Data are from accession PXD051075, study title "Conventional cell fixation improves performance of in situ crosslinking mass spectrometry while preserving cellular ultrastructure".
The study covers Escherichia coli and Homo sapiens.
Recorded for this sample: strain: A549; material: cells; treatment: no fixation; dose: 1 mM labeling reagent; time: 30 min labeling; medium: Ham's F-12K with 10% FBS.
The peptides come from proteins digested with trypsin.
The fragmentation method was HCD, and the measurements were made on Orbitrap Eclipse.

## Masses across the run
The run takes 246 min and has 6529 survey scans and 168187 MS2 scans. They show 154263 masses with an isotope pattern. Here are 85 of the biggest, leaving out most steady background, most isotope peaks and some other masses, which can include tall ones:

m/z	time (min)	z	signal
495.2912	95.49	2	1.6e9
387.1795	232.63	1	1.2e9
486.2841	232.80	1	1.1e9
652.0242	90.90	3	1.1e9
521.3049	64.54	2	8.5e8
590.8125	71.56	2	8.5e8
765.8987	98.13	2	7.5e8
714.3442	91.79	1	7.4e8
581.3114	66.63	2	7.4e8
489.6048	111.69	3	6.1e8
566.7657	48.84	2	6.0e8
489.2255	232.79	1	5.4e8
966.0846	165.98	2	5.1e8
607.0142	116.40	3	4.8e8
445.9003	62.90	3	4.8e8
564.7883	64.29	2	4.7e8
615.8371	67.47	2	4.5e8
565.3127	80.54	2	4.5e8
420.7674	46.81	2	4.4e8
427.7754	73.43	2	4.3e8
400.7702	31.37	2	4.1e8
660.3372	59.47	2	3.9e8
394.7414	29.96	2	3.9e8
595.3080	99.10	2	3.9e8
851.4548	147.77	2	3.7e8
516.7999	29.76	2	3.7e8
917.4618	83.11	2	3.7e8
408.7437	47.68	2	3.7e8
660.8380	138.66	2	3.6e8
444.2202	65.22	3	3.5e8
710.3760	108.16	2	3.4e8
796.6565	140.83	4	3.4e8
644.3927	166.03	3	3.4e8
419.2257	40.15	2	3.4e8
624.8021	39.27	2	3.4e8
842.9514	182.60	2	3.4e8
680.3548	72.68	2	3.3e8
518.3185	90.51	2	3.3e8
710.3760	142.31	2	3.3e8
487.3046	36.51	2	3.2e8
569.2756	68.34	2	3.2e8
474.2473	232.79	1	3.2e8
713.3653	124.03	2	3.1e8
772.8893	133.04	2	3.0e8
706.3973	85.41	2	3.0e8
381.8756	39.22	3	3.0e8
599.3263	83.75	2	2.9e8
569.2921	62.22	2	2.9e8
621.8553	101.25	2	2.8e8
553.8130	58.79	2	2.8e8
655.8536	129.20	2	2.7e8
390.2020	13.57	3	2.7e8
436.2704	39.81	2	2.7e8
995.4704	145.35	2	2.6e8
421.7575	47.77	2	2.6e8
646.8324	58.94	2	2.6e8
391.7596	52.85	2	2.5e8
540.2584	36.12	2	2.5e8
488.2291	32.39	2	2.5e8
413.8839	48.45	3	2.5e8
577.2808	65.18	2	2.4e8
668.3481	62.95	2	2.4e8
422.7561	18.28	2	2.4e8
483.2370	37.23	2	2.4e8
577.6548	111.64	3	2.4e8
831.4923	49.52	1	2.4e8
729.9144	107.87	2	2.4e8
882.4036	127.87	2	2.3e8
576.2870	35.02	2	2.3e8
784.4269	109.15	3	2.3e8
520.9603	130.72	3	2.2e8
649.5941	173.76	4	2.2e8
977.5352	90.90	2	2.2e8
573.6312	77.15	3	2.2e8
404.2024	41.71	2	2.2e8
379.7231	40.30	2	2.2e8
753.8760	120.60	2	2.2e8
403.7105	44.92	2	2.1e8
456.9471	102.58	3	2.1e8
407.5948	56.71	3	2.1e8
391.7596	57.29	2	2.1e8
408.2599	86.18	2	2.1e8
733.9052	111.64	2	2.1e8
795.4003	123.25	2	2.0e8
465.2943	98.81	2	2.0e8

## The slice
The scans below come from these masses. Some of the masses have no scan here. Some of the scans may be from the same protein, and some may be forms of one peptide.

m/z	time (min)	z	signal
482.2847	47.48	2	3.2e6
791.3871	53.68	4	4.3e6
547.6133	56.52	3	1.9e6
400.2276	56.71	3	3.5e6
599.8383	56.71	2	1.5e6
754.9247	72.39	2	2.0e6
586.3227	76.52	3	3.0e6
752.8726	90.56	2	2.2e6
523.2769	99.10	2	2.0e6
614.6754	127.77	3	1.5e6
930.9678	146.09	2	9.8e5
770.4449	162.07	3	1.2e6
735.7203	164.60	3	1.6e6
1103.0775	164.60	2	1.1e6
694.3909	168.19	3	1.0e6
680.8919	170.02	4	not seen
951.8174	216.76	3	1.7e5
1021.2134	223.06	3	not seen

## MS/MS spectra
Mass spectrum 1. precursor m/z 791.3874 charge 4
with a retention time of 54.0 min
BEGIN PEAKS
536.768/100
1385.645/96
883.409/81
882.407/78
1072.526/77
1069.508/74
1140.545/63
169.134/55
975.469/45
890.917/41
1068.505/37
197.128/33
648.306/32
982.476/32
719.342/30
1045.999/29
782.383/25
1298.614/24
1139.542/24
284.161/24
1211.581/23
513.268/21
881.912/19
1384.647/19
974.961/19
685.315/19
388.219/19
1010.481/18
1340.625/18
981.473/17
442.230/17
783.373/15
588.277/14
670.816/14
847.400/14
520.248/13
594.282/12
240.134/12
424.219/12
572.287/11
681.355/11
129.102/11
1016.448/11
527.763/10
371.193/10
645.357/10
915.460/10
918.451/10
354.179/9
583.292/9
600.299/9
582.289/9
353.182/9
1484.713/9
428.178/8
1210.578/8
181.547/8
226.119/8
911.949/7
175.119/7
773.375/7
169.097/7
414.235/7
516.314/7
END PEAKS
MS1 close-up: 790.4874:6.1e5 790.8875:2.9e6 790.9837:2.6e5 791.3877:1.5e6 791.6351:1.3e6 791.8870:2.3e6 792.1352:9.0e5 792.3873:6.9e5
Ranking:
1. (ac)-MEEGGRDKAPVQPQQSPAAAPGGTDEKPSGK | highly likely, 90%
Annotated peaks: 129.102: y1-H2O+; 169.097: internal-AP; 169.134: internal-PV-CO; 197.128: internal-PV; 226.119: internal-QP; 240.134: internal-PAA; 354.179: internal-QPQ; 371.193: y4-NH3+; 388.219: y4+; 428.178: internal-PGGTD; 442.230: internal-EKPS; 516.314: y5+; 527.763: y11-H2O++; 536.768: y11++; 572.287: y12++; 594.282: b16+++; 645.357: y6+; 670.816: b12++; 719.342: b13++; 783.373: b14++; 847.400: b15++; 881.912: b16-H2O++; 882.407: b16-NH3++; 890.917: b16++; 911.949: y19++; 918.451: y9+; 974.961: b18++; 975.469: y10+; 1010.481: b19++; 1016.448: b9+; 1045.999: b20++; 1072.526: y11+; 1340.625: b12+

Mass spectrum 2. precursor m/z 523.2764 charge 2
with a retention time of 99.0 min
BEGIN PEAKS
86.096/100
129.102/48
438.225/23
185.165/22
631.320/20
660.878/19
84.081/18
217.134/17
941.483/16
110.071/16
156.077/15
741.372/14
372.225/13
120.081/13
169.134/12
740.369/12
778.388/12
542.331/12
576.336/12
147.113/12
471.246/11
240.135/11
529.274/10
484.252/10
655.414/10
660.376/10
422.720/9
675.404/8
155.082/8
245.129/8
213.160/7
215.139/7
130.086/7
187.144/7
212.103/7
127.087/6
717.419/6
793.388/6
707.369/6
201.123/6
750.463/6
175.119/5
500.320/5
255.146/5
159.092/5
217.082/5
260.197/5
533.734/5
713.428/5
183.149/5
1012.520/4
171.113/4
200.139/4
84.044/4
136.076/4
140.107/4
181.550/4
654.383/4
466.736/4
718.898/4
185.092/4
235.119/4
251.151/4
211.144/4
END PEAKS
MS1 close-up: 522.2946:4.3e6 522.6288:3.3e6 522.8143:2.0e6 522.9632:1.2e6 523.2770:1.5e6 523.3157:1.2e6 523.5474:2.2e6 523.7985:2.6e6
Ranking:
1. LGK(prop)QAQGC(cam)K | less likely, 30%
Annotated peaks: 84.044: imm. Q-NH3; 84.081: imm. K-NH3; 86.096: imm. L/I; 129.102: y1-H2O+; 130.086: y1-NH3+; 147.113: y1+; 171.113: b2+; 438.225: y7++; 466.736: y8++

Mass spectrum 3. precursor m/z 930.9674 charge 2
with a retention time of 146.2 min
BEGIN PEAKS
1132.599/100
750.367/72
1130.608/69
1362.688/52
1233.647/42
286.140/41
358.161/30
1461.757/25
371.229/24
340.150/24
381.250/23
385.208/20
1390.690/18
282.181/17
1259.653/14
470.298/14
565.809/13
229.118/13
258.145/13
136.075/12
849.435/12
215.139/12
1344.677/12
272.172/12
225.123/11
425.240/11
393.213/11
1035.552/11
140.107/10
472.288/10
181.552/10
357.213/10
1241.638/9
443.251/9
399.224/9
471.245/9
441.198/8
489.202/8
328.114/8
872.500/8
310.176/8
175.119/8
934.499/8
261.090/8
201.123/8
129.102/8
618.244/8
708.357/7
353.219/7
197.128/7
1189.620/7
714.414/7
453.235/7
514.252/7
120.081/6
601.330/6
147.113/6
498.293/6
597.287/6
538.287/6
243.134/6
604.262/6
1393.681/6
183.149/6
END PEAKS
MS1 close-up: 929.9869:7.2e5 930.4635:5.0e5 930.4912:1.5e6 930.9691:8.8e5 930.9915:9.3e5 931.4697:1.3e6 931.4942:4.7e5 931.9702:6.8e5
Ranking:
1. ELDIMEPK(prop)VPDDIYK | highly likely, 90%
Annotated peaks: 129.102: y1-H2O+; 136.075: imm. Y; 147.113: y1+; 215.139: a2+; 225.123: b2-H2O+; 243.134: b2+; 310.176: y2+; 328.114: internal-PDD; 340.150: b3-H2O+; 358.161: b3+; 381.250: internal-PK(prop)V; 441.198: internal-PDDI; 443.251: a4+; 453.235: b4-H2O+; 471.245: b4+; 489.202: internal-DIME; 538.287: y4+; 565.809: y9++; 604.262: internal-PDDIY; 708.357: internal-PK(prop)VPDD; 750.367: y6+; 849.435: y7+; 1130.608: y9+; 1241.638: y10-H2O+; 1259.653: y10+; 1390.690: y11+

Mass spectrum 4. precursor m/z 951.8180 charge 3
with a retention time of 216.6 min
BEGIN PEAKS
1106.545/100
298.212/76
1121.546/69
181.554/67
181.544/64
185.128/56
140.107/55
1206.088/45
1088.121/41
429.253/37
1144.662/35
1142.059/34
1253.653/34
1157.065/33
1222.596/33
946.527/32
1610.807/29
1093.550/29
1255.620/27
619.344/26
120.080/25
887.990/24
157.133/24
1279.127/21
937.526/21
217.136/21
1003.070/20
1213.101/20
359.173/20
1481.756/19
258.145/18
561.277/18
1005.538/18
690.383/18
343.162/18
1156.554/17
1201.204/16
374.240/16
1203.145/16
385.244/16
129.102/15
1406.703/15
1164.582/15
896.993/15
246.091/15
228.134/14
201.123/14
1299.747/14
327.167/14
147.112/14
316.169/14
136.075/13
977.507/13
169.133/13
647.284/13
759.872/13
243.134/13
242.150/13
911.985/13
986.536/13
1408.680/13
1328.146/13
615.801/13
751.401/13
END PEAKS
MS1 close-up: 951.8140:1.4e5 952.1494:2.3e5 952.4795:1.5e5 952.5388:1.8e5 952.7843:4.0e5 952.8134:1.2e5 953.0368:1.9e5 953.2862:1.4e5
Ranking:
1. LALMLNDMELVEDIFTSCKDVVVQK | highly likely, 90%
Annotated peaks: 120.080: imm. F; 129.102: y1-H2O+; 147.112: y1+; 157.133: a2+; 185.128: b2+; 258.145: y2-NH3+; 298.212: b3+; 316.169: internal-ALM; 343.162: internal-LND; 359.173: internal-MLN; 374.240: y3+; 429.253: b4+; 911.985: y16++; 1005.538: y9+; 1156.554: y20++; 1157.065: y20++ iso1; 1213.101: y21++; 1253.653: y11+; 1481.756: y13+; 1610.807: y14+

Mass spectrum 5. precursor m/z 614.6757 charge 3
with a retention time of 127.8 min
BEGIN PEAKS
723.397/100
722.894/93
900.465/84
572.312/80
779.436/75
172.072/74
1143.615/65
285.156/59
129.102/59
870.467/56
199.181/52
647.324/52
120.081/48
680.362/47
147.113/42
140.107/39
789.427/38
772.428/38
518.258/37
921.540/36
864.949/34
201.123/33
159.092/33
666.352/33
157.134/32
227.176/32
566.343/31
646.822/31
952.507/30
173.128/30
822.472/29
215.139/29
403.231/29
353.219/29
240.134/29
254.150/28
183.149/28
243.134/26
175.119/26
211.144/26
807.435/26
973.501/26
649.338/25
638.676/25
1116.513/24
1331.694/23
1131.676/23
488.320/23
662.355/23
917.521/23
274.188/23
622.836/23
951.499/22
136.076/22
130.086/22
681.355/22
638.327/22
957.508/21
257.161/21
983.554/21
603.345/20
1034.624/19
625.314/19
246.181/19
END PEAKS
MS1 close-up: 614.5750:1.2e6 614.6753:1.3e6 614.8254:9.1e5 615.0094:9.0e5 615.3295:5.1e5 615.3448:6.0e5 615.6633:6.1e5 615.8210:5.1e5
Ranking:
1. GNIIISTPEKWDILSR | almost certain, 99%
Annotated peaks: 159.092: imm. W; 172.072: b2+; 175.119: y1+; 257.161: a3+; 285.156: b3+; 488.320: y4+; 572.312: y9++; 603.345: y5+; 622.836: y10++; 666.352: y11++; 722.894: y12++; 723.397: y12++ iso1; 779.436: y13++; 789.427: y6+; 917.521: y7+; 1143.615: y9+; 1331.694: y11+

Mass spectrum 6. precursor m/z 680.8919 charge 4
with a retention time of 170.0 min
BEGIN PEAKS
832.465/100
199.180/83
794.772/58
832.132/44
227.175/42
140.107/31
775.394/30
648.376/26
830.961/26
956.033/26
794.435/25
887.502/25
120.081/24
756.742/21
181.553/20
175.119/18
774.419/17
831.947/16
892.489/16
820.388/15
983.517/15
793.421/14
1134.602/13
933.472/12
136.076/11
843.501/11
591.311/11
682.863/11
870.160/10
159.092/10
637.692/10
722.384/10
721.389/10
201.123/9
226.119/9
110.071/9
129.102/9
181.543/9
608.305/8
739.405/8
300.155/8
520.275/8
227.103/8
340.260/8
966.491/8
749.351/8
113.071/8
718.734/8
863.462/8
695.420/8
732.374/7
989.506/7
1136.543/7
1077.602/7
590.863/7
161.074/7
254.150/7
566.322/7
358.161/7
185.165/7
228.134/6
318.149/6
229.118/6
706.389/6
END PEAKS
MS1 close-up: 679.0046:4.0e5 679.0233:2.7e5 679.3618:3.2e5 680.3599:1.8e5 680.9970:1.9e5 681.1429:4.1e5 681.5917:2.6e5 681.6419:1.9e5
Ranking:
1. LIILDEIHLLHDDRGPVLEALVAR | highly likely, 90%
Annotated peaks: 110.071: imm. H; 175.119: y1+; 199.180: a2+; 227.175: b2+; 254.150: internal-GPV; 340.260: b3+; 358.161: internal-LDE; 566.322: b14+++; 590.863: y11++; 637.692: y17+++; 648.376: y12++; 756.742: y20+++; 774.419: y14++; 794.435: y21+++; 794.772: y21+++ iso1; 830.961: y15++; 832.132: y22+++; 832.465: y22+++ iso1; 887.502: y16++; 956.033: y17++; 1134.602: y20++

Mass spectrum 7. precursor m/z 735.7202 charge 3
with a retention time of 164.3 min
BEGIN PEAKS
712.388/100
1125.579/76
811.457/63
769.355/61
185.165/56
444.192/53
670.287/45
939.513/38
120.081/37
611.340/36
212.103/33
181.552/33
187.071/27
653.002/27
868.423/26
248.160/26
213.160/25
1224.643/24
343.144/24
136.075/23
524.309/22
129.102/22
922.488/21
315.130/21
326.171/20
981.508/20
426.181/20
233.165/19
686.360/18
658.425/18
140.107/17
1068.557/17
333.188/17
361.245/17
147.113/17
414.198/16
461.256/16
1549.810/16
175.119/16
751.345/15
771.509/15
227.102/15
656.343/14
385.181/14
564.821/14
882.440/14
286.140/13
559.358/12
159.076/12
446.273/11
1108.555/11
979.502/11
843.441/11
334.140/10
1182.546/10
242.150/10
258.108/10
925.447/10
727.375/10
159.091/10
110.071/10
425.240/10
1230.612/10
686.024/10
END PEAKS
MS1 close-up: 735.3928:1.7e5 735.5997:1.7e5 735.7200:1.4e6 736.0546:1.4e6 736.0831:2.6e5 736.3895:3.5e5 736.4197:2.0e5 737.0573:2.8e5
Ranking:
1. LVPNMTPEVVGEQVTSYLTK | almost certain, 99%
Annotated peaks: 129.102: y1-H2O+; 136.075: imm. Y; 147.113: y1+; 159.076: internal-GE-CO; 185.165: a2+; 187.071: internal-GE; 212.103: internal-PN; 213.160: b2+; 227.102: internal-PE; 248.160: y2+; 258.108: internal-EQ; 286.140: internal-VGE; 315.130: internal-GEQ; 326.171: internal-PEV; 343.144: internal-PNM; 361.245: y3+; 414.198: internal-VGEQ; 425.240: internal-PEVV; 444.192: internal-PNMT; 461.256: y8-H2O++; 524.309: y4+; 611.340: y5+; 656.343: b6+; 670.287: internal-PNMTPE; 712.388: y6+; 811.457: y7+; 882.440: b8+; 922.488: y8-NH3+; 939.513: y8+; 981.508: b9+; 1068.557: y9+; 1108.555: y10-NH3+; 1125.579: y10+; 1224.643: y11+; 1549.810: y14+

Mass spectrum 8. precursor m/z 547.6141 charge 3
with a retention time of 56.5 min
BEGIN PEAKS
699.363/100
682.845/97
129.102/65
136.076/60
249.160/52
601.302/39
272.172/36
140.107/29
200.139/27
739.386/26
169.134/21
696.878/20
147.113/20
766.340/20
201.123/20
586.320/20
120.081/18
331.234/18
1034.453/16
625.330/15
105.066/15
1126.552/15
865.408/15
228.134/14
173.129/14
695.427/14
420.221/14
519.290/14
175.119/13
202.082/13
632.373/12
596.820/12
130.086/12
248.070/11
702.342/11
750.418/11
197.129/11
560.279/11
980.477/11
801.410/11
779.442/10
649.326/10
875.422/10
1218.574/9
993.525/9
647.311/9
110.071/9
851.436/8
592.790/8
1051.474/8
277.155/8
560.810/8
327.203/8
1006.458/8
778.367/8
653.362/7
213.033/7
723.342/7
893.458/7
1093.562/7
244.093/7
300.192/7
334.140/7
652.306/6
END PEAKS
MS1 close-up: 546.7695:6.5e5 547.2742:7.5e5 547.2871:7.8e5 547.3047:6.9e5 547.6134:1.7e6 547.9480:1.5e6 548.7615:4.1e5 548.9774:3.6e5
Ranking:
1. YIDENQDRYIK(prop)K | highly likely, 90%
Annotated peaks: 129.102: y1-H2O+; 130.086: y1-NH3+; 136.076: imm. Y; 147.113: y1+; 249.160: a2+; 277.155: b2+; 331.234: y2+; 560.810: y8++; 625.330: y9++; 682.845: y10++; 739.386: y11++; 1006.458: a8+; 1034.453: b8+

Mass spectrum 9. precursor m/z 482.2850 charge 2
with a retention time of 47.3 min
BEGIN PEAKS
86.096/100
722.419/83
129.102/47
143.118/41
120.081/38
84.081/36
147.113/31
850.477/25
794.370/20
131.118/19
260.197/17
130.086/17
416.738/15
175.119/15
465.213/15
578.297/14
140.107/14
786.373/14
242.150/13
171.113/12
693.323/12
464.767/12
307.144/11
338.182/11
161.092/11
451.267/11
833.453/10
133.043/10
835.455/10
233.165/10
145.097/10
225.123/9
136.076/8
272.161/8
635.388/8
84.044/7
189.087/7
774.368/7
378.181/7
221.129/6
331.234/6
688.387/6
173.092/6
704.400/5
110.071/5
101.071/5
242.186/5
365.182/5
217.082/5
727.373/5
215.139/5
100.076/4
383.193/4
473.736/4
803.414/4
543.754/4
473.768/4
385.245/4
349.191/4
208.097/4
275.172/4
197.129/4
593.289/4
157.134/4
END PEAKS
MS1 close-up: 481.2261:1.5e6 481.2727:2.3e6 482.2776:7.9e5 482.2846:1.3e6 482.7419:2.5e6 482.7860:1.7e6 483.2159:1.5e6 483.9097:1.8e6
Ranking:
1. IQSK(prop)LYR | highly likely, 90%
Annotated peaks: 84.044: imm. Q-NH3; 86.096: imm. L/I; 101.071: imm. Q; 136.076: imm. Y; 175.119: y1+; 225.123: b2-NH3+; 242.150: b2+; 338.182: y2+; 385.245: internal-SK(prop)L; 416.738: y6-H2O++; 451.267: y3+; 473.768: p-NH3++; 635.388: y4+; 722.419: y5+; 833.453: y6-NH3+; 850.477: y6+

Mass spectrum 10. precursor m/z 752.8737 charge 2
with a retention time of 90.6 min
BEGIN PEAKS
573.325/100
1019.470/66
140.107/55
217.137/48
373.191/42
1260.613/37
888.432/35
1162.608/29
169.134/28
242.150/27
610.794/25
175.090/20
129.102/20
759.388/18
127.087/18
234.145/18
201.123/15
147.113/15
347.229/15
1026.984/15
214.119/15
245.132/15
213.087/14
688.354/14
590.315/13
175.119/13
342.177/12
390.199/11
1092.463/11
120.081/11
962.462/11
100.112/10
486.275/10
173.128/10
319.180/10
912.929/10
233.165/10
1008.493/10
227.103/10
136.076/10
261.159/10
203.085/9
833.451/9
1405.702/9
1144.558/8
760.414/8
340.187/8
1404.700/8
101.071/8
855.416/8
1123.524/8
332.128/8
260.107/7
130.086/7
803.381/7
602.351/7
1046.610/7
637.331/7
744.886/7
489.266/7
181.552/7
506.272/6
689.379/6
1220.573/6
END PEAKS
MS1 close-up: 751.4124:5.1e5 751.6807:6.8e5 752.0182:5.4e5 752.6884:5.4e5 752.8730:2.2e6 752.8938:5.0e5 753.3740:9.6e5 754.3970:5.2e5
Ranking:
1. IMGK(prop)MEADPELSK | highly likely, 90%
Annotated peaks: 129.102: y1-H2O+; 130.086: y1-NH3+; 147.113: y1+; 217.137: a2+; 234.145: y2+; 245.132: b2+; 332.128: internal-MEA; 340.187: internal-PEL; 347.229: y3+; 373.191: internal-MGK(prop); 486.275: b4+; 573.325: y5+; 688.354: y6+; 759.388: y7+; 888.432: y8+; 1019.470: y9+; 1260.613: y11+

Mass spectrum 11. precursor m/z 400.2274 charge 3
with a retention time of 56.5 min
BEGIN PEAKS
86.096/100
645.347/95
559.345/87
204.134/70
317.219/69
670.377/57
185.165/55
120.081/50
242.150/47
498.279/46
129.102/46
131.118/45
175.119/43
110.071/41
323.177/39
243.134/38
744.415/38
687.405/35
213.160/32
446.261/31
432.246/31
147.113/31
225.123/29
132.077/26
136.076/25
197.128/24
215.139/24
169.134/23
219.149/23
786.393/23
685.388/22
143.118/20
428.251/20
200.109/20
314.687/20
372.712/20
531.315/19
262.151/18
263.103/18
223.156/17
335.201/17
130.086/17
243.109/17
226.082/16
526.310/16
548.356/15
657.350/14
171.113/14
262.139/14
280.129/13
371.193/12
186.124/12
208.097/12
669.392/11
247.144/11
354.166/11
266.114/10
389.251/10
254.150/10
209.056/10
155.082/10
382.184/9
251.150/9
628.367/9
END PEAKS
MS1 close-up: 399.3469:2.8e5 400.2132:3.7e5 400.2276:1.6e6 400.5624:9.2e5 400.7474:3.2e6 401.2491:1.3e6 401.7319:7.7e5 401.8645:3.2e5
Ranking:
1. NQVLVFVHSR | almost certain, 99%
Annotated peaks: 86.096: imm. L/I; 110.071: imm. H; 120.081: imm. F; 175.119: y1+; 200.109: y3++; 226.082: b2-NH3+; 243.109: b2+; 262.151: y2+; 323.177: y5++; 372.712: y6++; 382.184: y3-NH3+; 498.279: y4+; 645.347: y5+; 744.415: y6+
Probable second peptide in the scan: IEAVEMHLTR [z=3] - 243.134: b2+; 389.251: y3+; 526.310: y4+; 657.350: y5+; 786.393: y6+

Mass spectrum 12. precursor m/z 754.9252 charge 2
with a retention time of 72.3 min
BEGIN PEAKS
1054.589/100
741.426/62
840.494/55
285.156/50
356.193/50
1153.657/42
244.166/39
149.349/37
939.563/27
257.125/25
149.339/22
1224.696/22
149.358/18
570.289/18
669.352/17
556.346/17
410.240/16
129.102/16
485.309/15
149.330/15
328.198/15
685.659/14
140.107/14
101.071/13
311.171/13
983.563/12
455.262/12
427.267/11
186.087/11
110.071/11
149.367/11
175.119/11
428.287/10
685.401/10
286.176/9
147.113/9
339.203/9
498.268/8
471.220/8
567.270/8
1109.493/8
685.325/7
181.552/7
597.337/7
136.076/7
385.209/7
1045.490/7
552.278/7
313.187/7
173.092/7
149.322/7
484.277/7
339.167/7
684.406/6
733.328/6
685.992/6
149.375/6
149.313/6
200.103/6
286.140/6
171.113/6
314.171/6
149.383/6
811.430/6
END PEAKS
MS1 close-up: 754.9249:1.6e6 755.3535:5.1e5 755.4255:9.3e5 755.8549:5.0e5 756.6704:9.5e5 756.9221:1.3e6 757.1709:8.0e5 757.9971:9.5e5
Ranking:
1. VGQAVDVVGQAGK(prop)PK | highly likely, 90%
Annotated peaks: 101.071: imm. Q; 129.102: a2+; 147.113: y1+; 171.113: internal-AV; 186.087: internal-GQ; 200.103: internal-QA; 244.166: y2+; 257.125: internal-GQA; 285.156: b3+; 286.140: internal-AVD; 313.187: internal-AGK(prop); 314.171: internal-VDV; 328.198: a4+; 339.167: b4-NH3+; 339.203: internal-GK(prop)P; 356.193: b4+; 385.209: internal-AVDV; 410.240: internal-AGK(prop)P; 427.267: a5+; 428.287: y3+; 455.262: b5+; 485.309: y4+; 552.278: b6-H2O+; 556.346: y5+; 570.289: b6+; 669.352: b7+; 684.406: y6+; 741.426: y7+; 840.494: y8+; 939.563: y9+; 1054.589: y10+; 1153.657: y11+; 1224.696: y12+

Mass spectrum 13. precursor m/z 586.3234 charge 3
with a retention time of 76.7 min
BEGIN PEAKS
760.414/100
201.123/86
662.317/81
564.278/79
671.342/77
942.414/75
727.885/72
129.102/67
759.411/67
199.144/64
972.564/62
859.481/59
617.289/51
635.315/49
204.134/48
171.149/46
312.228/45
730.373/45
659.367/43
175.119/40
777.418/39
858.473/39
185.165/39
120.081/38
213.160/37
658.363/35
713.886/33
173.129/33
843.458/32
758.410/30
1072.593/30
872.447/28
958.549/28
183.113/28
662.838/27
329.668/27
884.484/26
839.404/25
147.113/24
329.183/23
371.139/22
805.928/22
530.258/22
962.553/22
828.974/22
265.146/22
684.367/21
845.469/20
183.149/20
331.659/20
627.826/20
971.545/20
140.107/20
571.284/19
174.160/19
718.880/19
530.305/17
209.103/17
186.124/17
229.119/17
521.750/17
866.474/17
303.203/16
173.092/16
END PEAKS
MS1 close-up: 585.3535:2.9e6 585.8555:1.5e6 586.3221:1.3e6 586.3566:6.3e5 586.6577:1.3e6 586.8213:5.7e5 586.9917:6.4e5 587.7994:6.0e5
Ranking:
1. TRRDEPTGEVLSLVGK | almost certain, 99%
Annotated peaks: 129.102: y1-H2O+; 147.113: y1+; 186.124: y2-H2O+; 204.134: y2+; 265.146: b4++; 303.203: y3+; 329.668: b5++; 521.750: b9++; 571.284: b10++; 627.826: b11++; 671.342: b12++; 718.880: b13-H2O++; 727.885: b13++; 777.418: b14++; 805.928: b15++; 839.404: b7-NH3+
Probable second peptide in the scan: VVLVTGAGAGLGR [z=2] - 175.119: y1+; 199.144: b2+; 312.228: b3+; 530.305: y6+; 658.363: y8+; 759.411: y9+

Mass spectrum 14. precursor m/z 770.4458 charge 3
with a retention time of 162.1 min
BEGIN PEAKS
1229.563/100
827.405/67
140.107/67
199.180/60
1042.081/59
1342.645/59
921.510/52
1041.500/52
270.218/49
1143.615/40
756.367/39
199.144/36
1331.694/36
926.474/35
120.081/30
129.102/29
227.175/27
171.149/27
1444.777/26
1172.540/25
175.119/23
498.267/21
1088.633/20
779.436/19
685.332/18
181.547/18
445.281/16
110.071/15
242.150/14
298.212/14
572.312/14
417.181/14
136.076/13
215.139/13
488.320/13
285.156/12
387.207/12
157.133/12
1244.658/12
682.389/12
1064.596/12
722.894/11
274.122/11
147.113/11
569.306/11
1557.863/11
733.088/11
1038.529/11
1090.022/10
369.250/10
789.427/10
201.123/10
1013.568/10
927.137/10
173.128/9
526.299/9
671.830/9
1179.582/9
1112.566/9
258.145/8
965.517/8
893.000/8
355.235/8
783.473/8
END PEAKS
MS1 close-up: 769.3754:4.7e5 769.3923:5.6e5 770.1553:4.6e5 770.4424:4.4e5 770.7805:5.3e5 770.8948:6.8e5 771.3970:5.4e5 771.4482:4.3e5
Relative to scan 5, the neutral mass is about 467.31 Da heavier. Recurring here: that scan's y1+, y4+, y6+, y9+, y9++, y11+, y12++ and y13++.
Ranking:
1. LLGK(prop)GNIIISTPEKWDILSR | highly likely, 90%
Annotated peaks: 175.119: y1+; 199.180: a2+; 227.175: b2+; 285.156: internal-GNI; 355.235: internal-LGK(prop); 488.320: y4+; 572.312: y9++; 722.894: y12++; 779.436: y13++; 789.427: y6+; 893.000: y15++; 921.510: y16++; 1013.568: y17++; 1042.081: y18++; 1143.615: y9+; 1244.658: y10+; 1331.694: y11+; 1444.777: y12+; 1557.863: y13+

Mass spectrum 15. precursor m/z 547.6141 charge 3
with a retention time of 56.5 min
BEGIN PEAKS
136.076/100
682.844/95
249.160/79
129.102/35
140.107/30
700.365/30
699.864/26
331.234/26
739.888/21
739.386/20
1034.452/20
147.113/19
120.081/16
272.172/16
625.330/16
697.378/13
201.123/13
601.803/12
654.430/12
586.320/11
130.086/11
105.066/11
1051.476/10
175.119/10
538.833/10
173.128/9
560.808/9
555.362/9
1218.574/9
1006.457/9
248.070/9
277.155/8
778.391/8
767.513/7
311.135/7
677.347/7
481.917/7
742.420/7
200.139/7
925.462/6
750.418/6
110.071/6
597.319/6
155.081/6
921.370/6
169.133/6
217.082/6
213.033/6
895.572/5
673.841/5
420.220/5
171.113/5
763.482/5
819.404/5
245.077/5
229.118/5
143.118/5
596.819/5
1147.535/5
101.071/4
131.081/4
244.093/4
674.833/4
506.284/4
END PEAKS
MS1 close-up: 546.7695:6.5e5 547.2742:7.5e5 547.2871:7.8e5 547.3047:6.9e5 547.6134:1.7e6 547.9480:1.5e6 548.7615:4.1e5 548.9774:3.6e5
Same precursor as scan 8 and at about the same time. Shared peaks include scan 8's b2+, b8+, y1+, y2+, y8++, y9++, y10++ and y11++.
Ranking:
1. YIDENQDRYIK(prop)K | highly likely, 90%
Annotated peaks: 101.071: imm. Q; 129.102: y1-H2O+; 130.086: y1-NH3+; 136.076: imm. Y; 147.113: y1+; 201.123: internal-ID-CO; 217.082: internal-DE-CO; 229.118: internal-ID; 244.093: internal-EN; 245.077: internal-DE; 249.160: a2+; 277.155: b2+; 331.234: y2+; 560.808: y8++; 625.330: y9++; 673.841: y10-H2O++; 682.844: y10++; 739.386: y11++; 739.888: y11++ iso1; 763.482: y5+; 1006.457: a8+; 1034.452: b8+

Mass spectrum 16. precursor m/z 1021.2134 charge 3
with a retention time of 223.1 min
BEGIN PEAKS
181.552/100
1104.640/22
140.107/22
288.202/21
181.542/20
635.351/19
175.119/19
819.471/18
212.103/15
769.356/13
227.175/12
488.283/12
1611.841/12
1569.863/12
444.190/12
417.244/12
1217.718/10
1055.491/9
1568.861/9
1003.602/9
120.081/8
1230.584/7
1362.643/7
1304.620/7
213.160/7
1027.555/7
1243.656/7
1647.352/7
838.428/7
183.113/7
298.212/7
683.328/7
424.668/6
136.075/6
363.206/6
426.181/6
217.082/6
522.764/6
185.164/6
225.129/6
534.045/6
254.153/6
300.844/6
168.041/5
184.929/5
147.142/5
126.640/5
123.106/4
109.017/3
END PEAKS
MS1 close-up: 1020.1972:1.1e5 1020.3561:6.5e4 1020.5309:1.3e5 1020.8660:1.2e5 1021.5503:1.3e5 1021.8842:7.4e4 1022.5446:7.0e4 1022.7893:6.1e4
Ranking:
1. LVPNMTPEVVGEQVTSYLTK(prop)K(prop)FAELR | about even, 40%
Annotated peaks: 120.081: imm. F; 136.075: imm. Y; 175.119: y1+; 185.164: a2+; 213.160: b2+; 288.202: y2+; 417.244: y3+; 444.190: internal-PNMT; 488.283: y4+; 635.351: y5+; 819.471: y6+; 1003.602: y7+; 1104.640: y8+; 1217.718: y9+; 1568.861: y12+; 1569.863: y12+ iso1

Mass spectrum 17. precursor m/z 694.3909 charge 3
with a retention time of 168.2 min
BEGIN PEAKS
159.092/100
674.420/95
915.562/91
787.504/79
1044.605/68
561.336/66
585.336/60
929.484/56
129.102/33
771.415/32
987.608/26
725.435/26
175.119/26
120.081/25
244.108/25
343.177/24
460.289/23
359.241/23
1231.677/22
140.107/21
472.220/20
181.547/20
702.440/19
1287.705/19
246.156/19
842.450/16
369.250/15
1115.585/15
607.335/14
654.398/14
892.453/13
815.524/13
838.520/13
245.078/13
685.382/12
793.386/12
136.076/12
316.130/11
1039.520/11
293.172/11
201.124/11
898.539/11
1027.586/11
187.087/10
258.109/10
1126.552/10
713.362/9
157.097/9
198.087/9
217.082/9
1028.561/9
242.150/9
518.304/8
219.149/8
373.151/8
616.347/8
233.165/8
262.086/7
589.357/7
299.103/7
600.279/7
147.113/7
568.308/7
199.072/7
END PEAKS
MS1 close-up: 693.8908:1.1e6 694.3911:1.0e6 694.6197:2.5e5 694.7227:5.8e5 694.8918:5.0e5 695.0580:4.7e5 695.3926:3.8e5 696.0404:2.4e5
Ranking:
1. LAK(prop)WVAIQSVSAWPEK(prop)R | highly likely, 90%
Annotated peaks: 159.092: imm. W; 175.119: y1+; 293.172: y4++; 359.241: y2+; 369.250: b3+; 518.304: b9-H2O++; 568.308: y4-NH3+; 585.336: y4+; 654.398: b5+; 725.435: b6+; 771.415: y5+; 838.520: b7+; 842.450: y6+; 929.484: y7+; 1028.561: y8+; 1115.585: y9+

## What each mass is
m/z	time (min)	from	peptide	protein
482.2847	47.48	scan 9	IQSK(prop)LYR	SNRNP200
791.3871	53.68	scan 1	(ac)-MEEGGRDKAPVQPQQSPAAAPGGTDEKPSGK	PSMD2
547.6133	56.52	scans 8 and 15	YIDENQDRYIK(prop)K	CNDP2
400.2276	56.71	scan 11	NQVLVFVHSR	SNRNP200
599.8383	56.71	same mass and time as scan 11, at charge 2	NQVLVFVHSR	SNRNP200
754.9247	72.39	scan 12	VGQAVDVVGQAGK(prop)PK	PSMD2
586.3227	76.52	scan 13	TRRDEPTGEVLSLVGK	SNRNP200
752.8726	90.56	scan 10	IMGK(prop)MEADPELSK	SNRNP200
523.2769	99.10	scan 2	LGK(prop)QAQGC(cam)K (only a guess)	ESPL1, if the peptide is right
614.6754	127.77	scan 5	GNIIISTPEKWDILSR	SNRNP200
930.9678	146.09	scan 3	ELDIMEPK(prop)VPDDIYK	PSMD2
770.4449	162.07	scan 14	LLGK(prop)GNIIISTPEKWDILSR	SNRNP200
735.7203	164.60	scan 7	LVPNMTPEVVGEQVTSYLTK	CNDP2
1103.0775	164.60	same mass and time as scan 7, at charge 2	LVPNMTPEVVGEQVTSYLTK	CNDP2
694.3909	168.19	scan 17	LAK(prop)WVAIQSVSAWPEK(prop)R	CNDP2
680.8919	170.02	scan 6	LIILDEIHLLHDDRGPVLEALVAR	SNRNP200
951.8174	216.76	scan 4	LALMLNDMELVEDIFTSCKDVVVQK	PSMD2
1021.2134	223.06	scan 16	LVPNMTPEVVGEQVTSYLTK(prop)K(prop)FAELR (only a guess)	CNDP2, if the peptide is right

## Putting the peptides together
- Scans 1, 3, 4 and 12: 4 peptides of 26S proteasome non-ATPase regulatory subunit 2 (PSMD2, Q13200). These scans cover residues 1-31, 268-292, 336-350 and 846-860 of its 908 residues.
- Scans 5, 6, 9, 10, 11, 13 and 14: 7 peptides of U5 small nuclear ribonucleoprotein 200 kDa helicase (SNRNP200, O75643). These scans cover residues 31-46, 346-358, 484-490, 611-634, 719-728 and 1418-1437 of its 2136 residues.
- Scans 7, 8, 15 and 17: 3 peptides of Cytosolic non-specific dipeptidase (CNDP2, Q96KP4). These scans cover residues 10-38 and 344-363 of its 475 residues. Scan 16 may belong here too.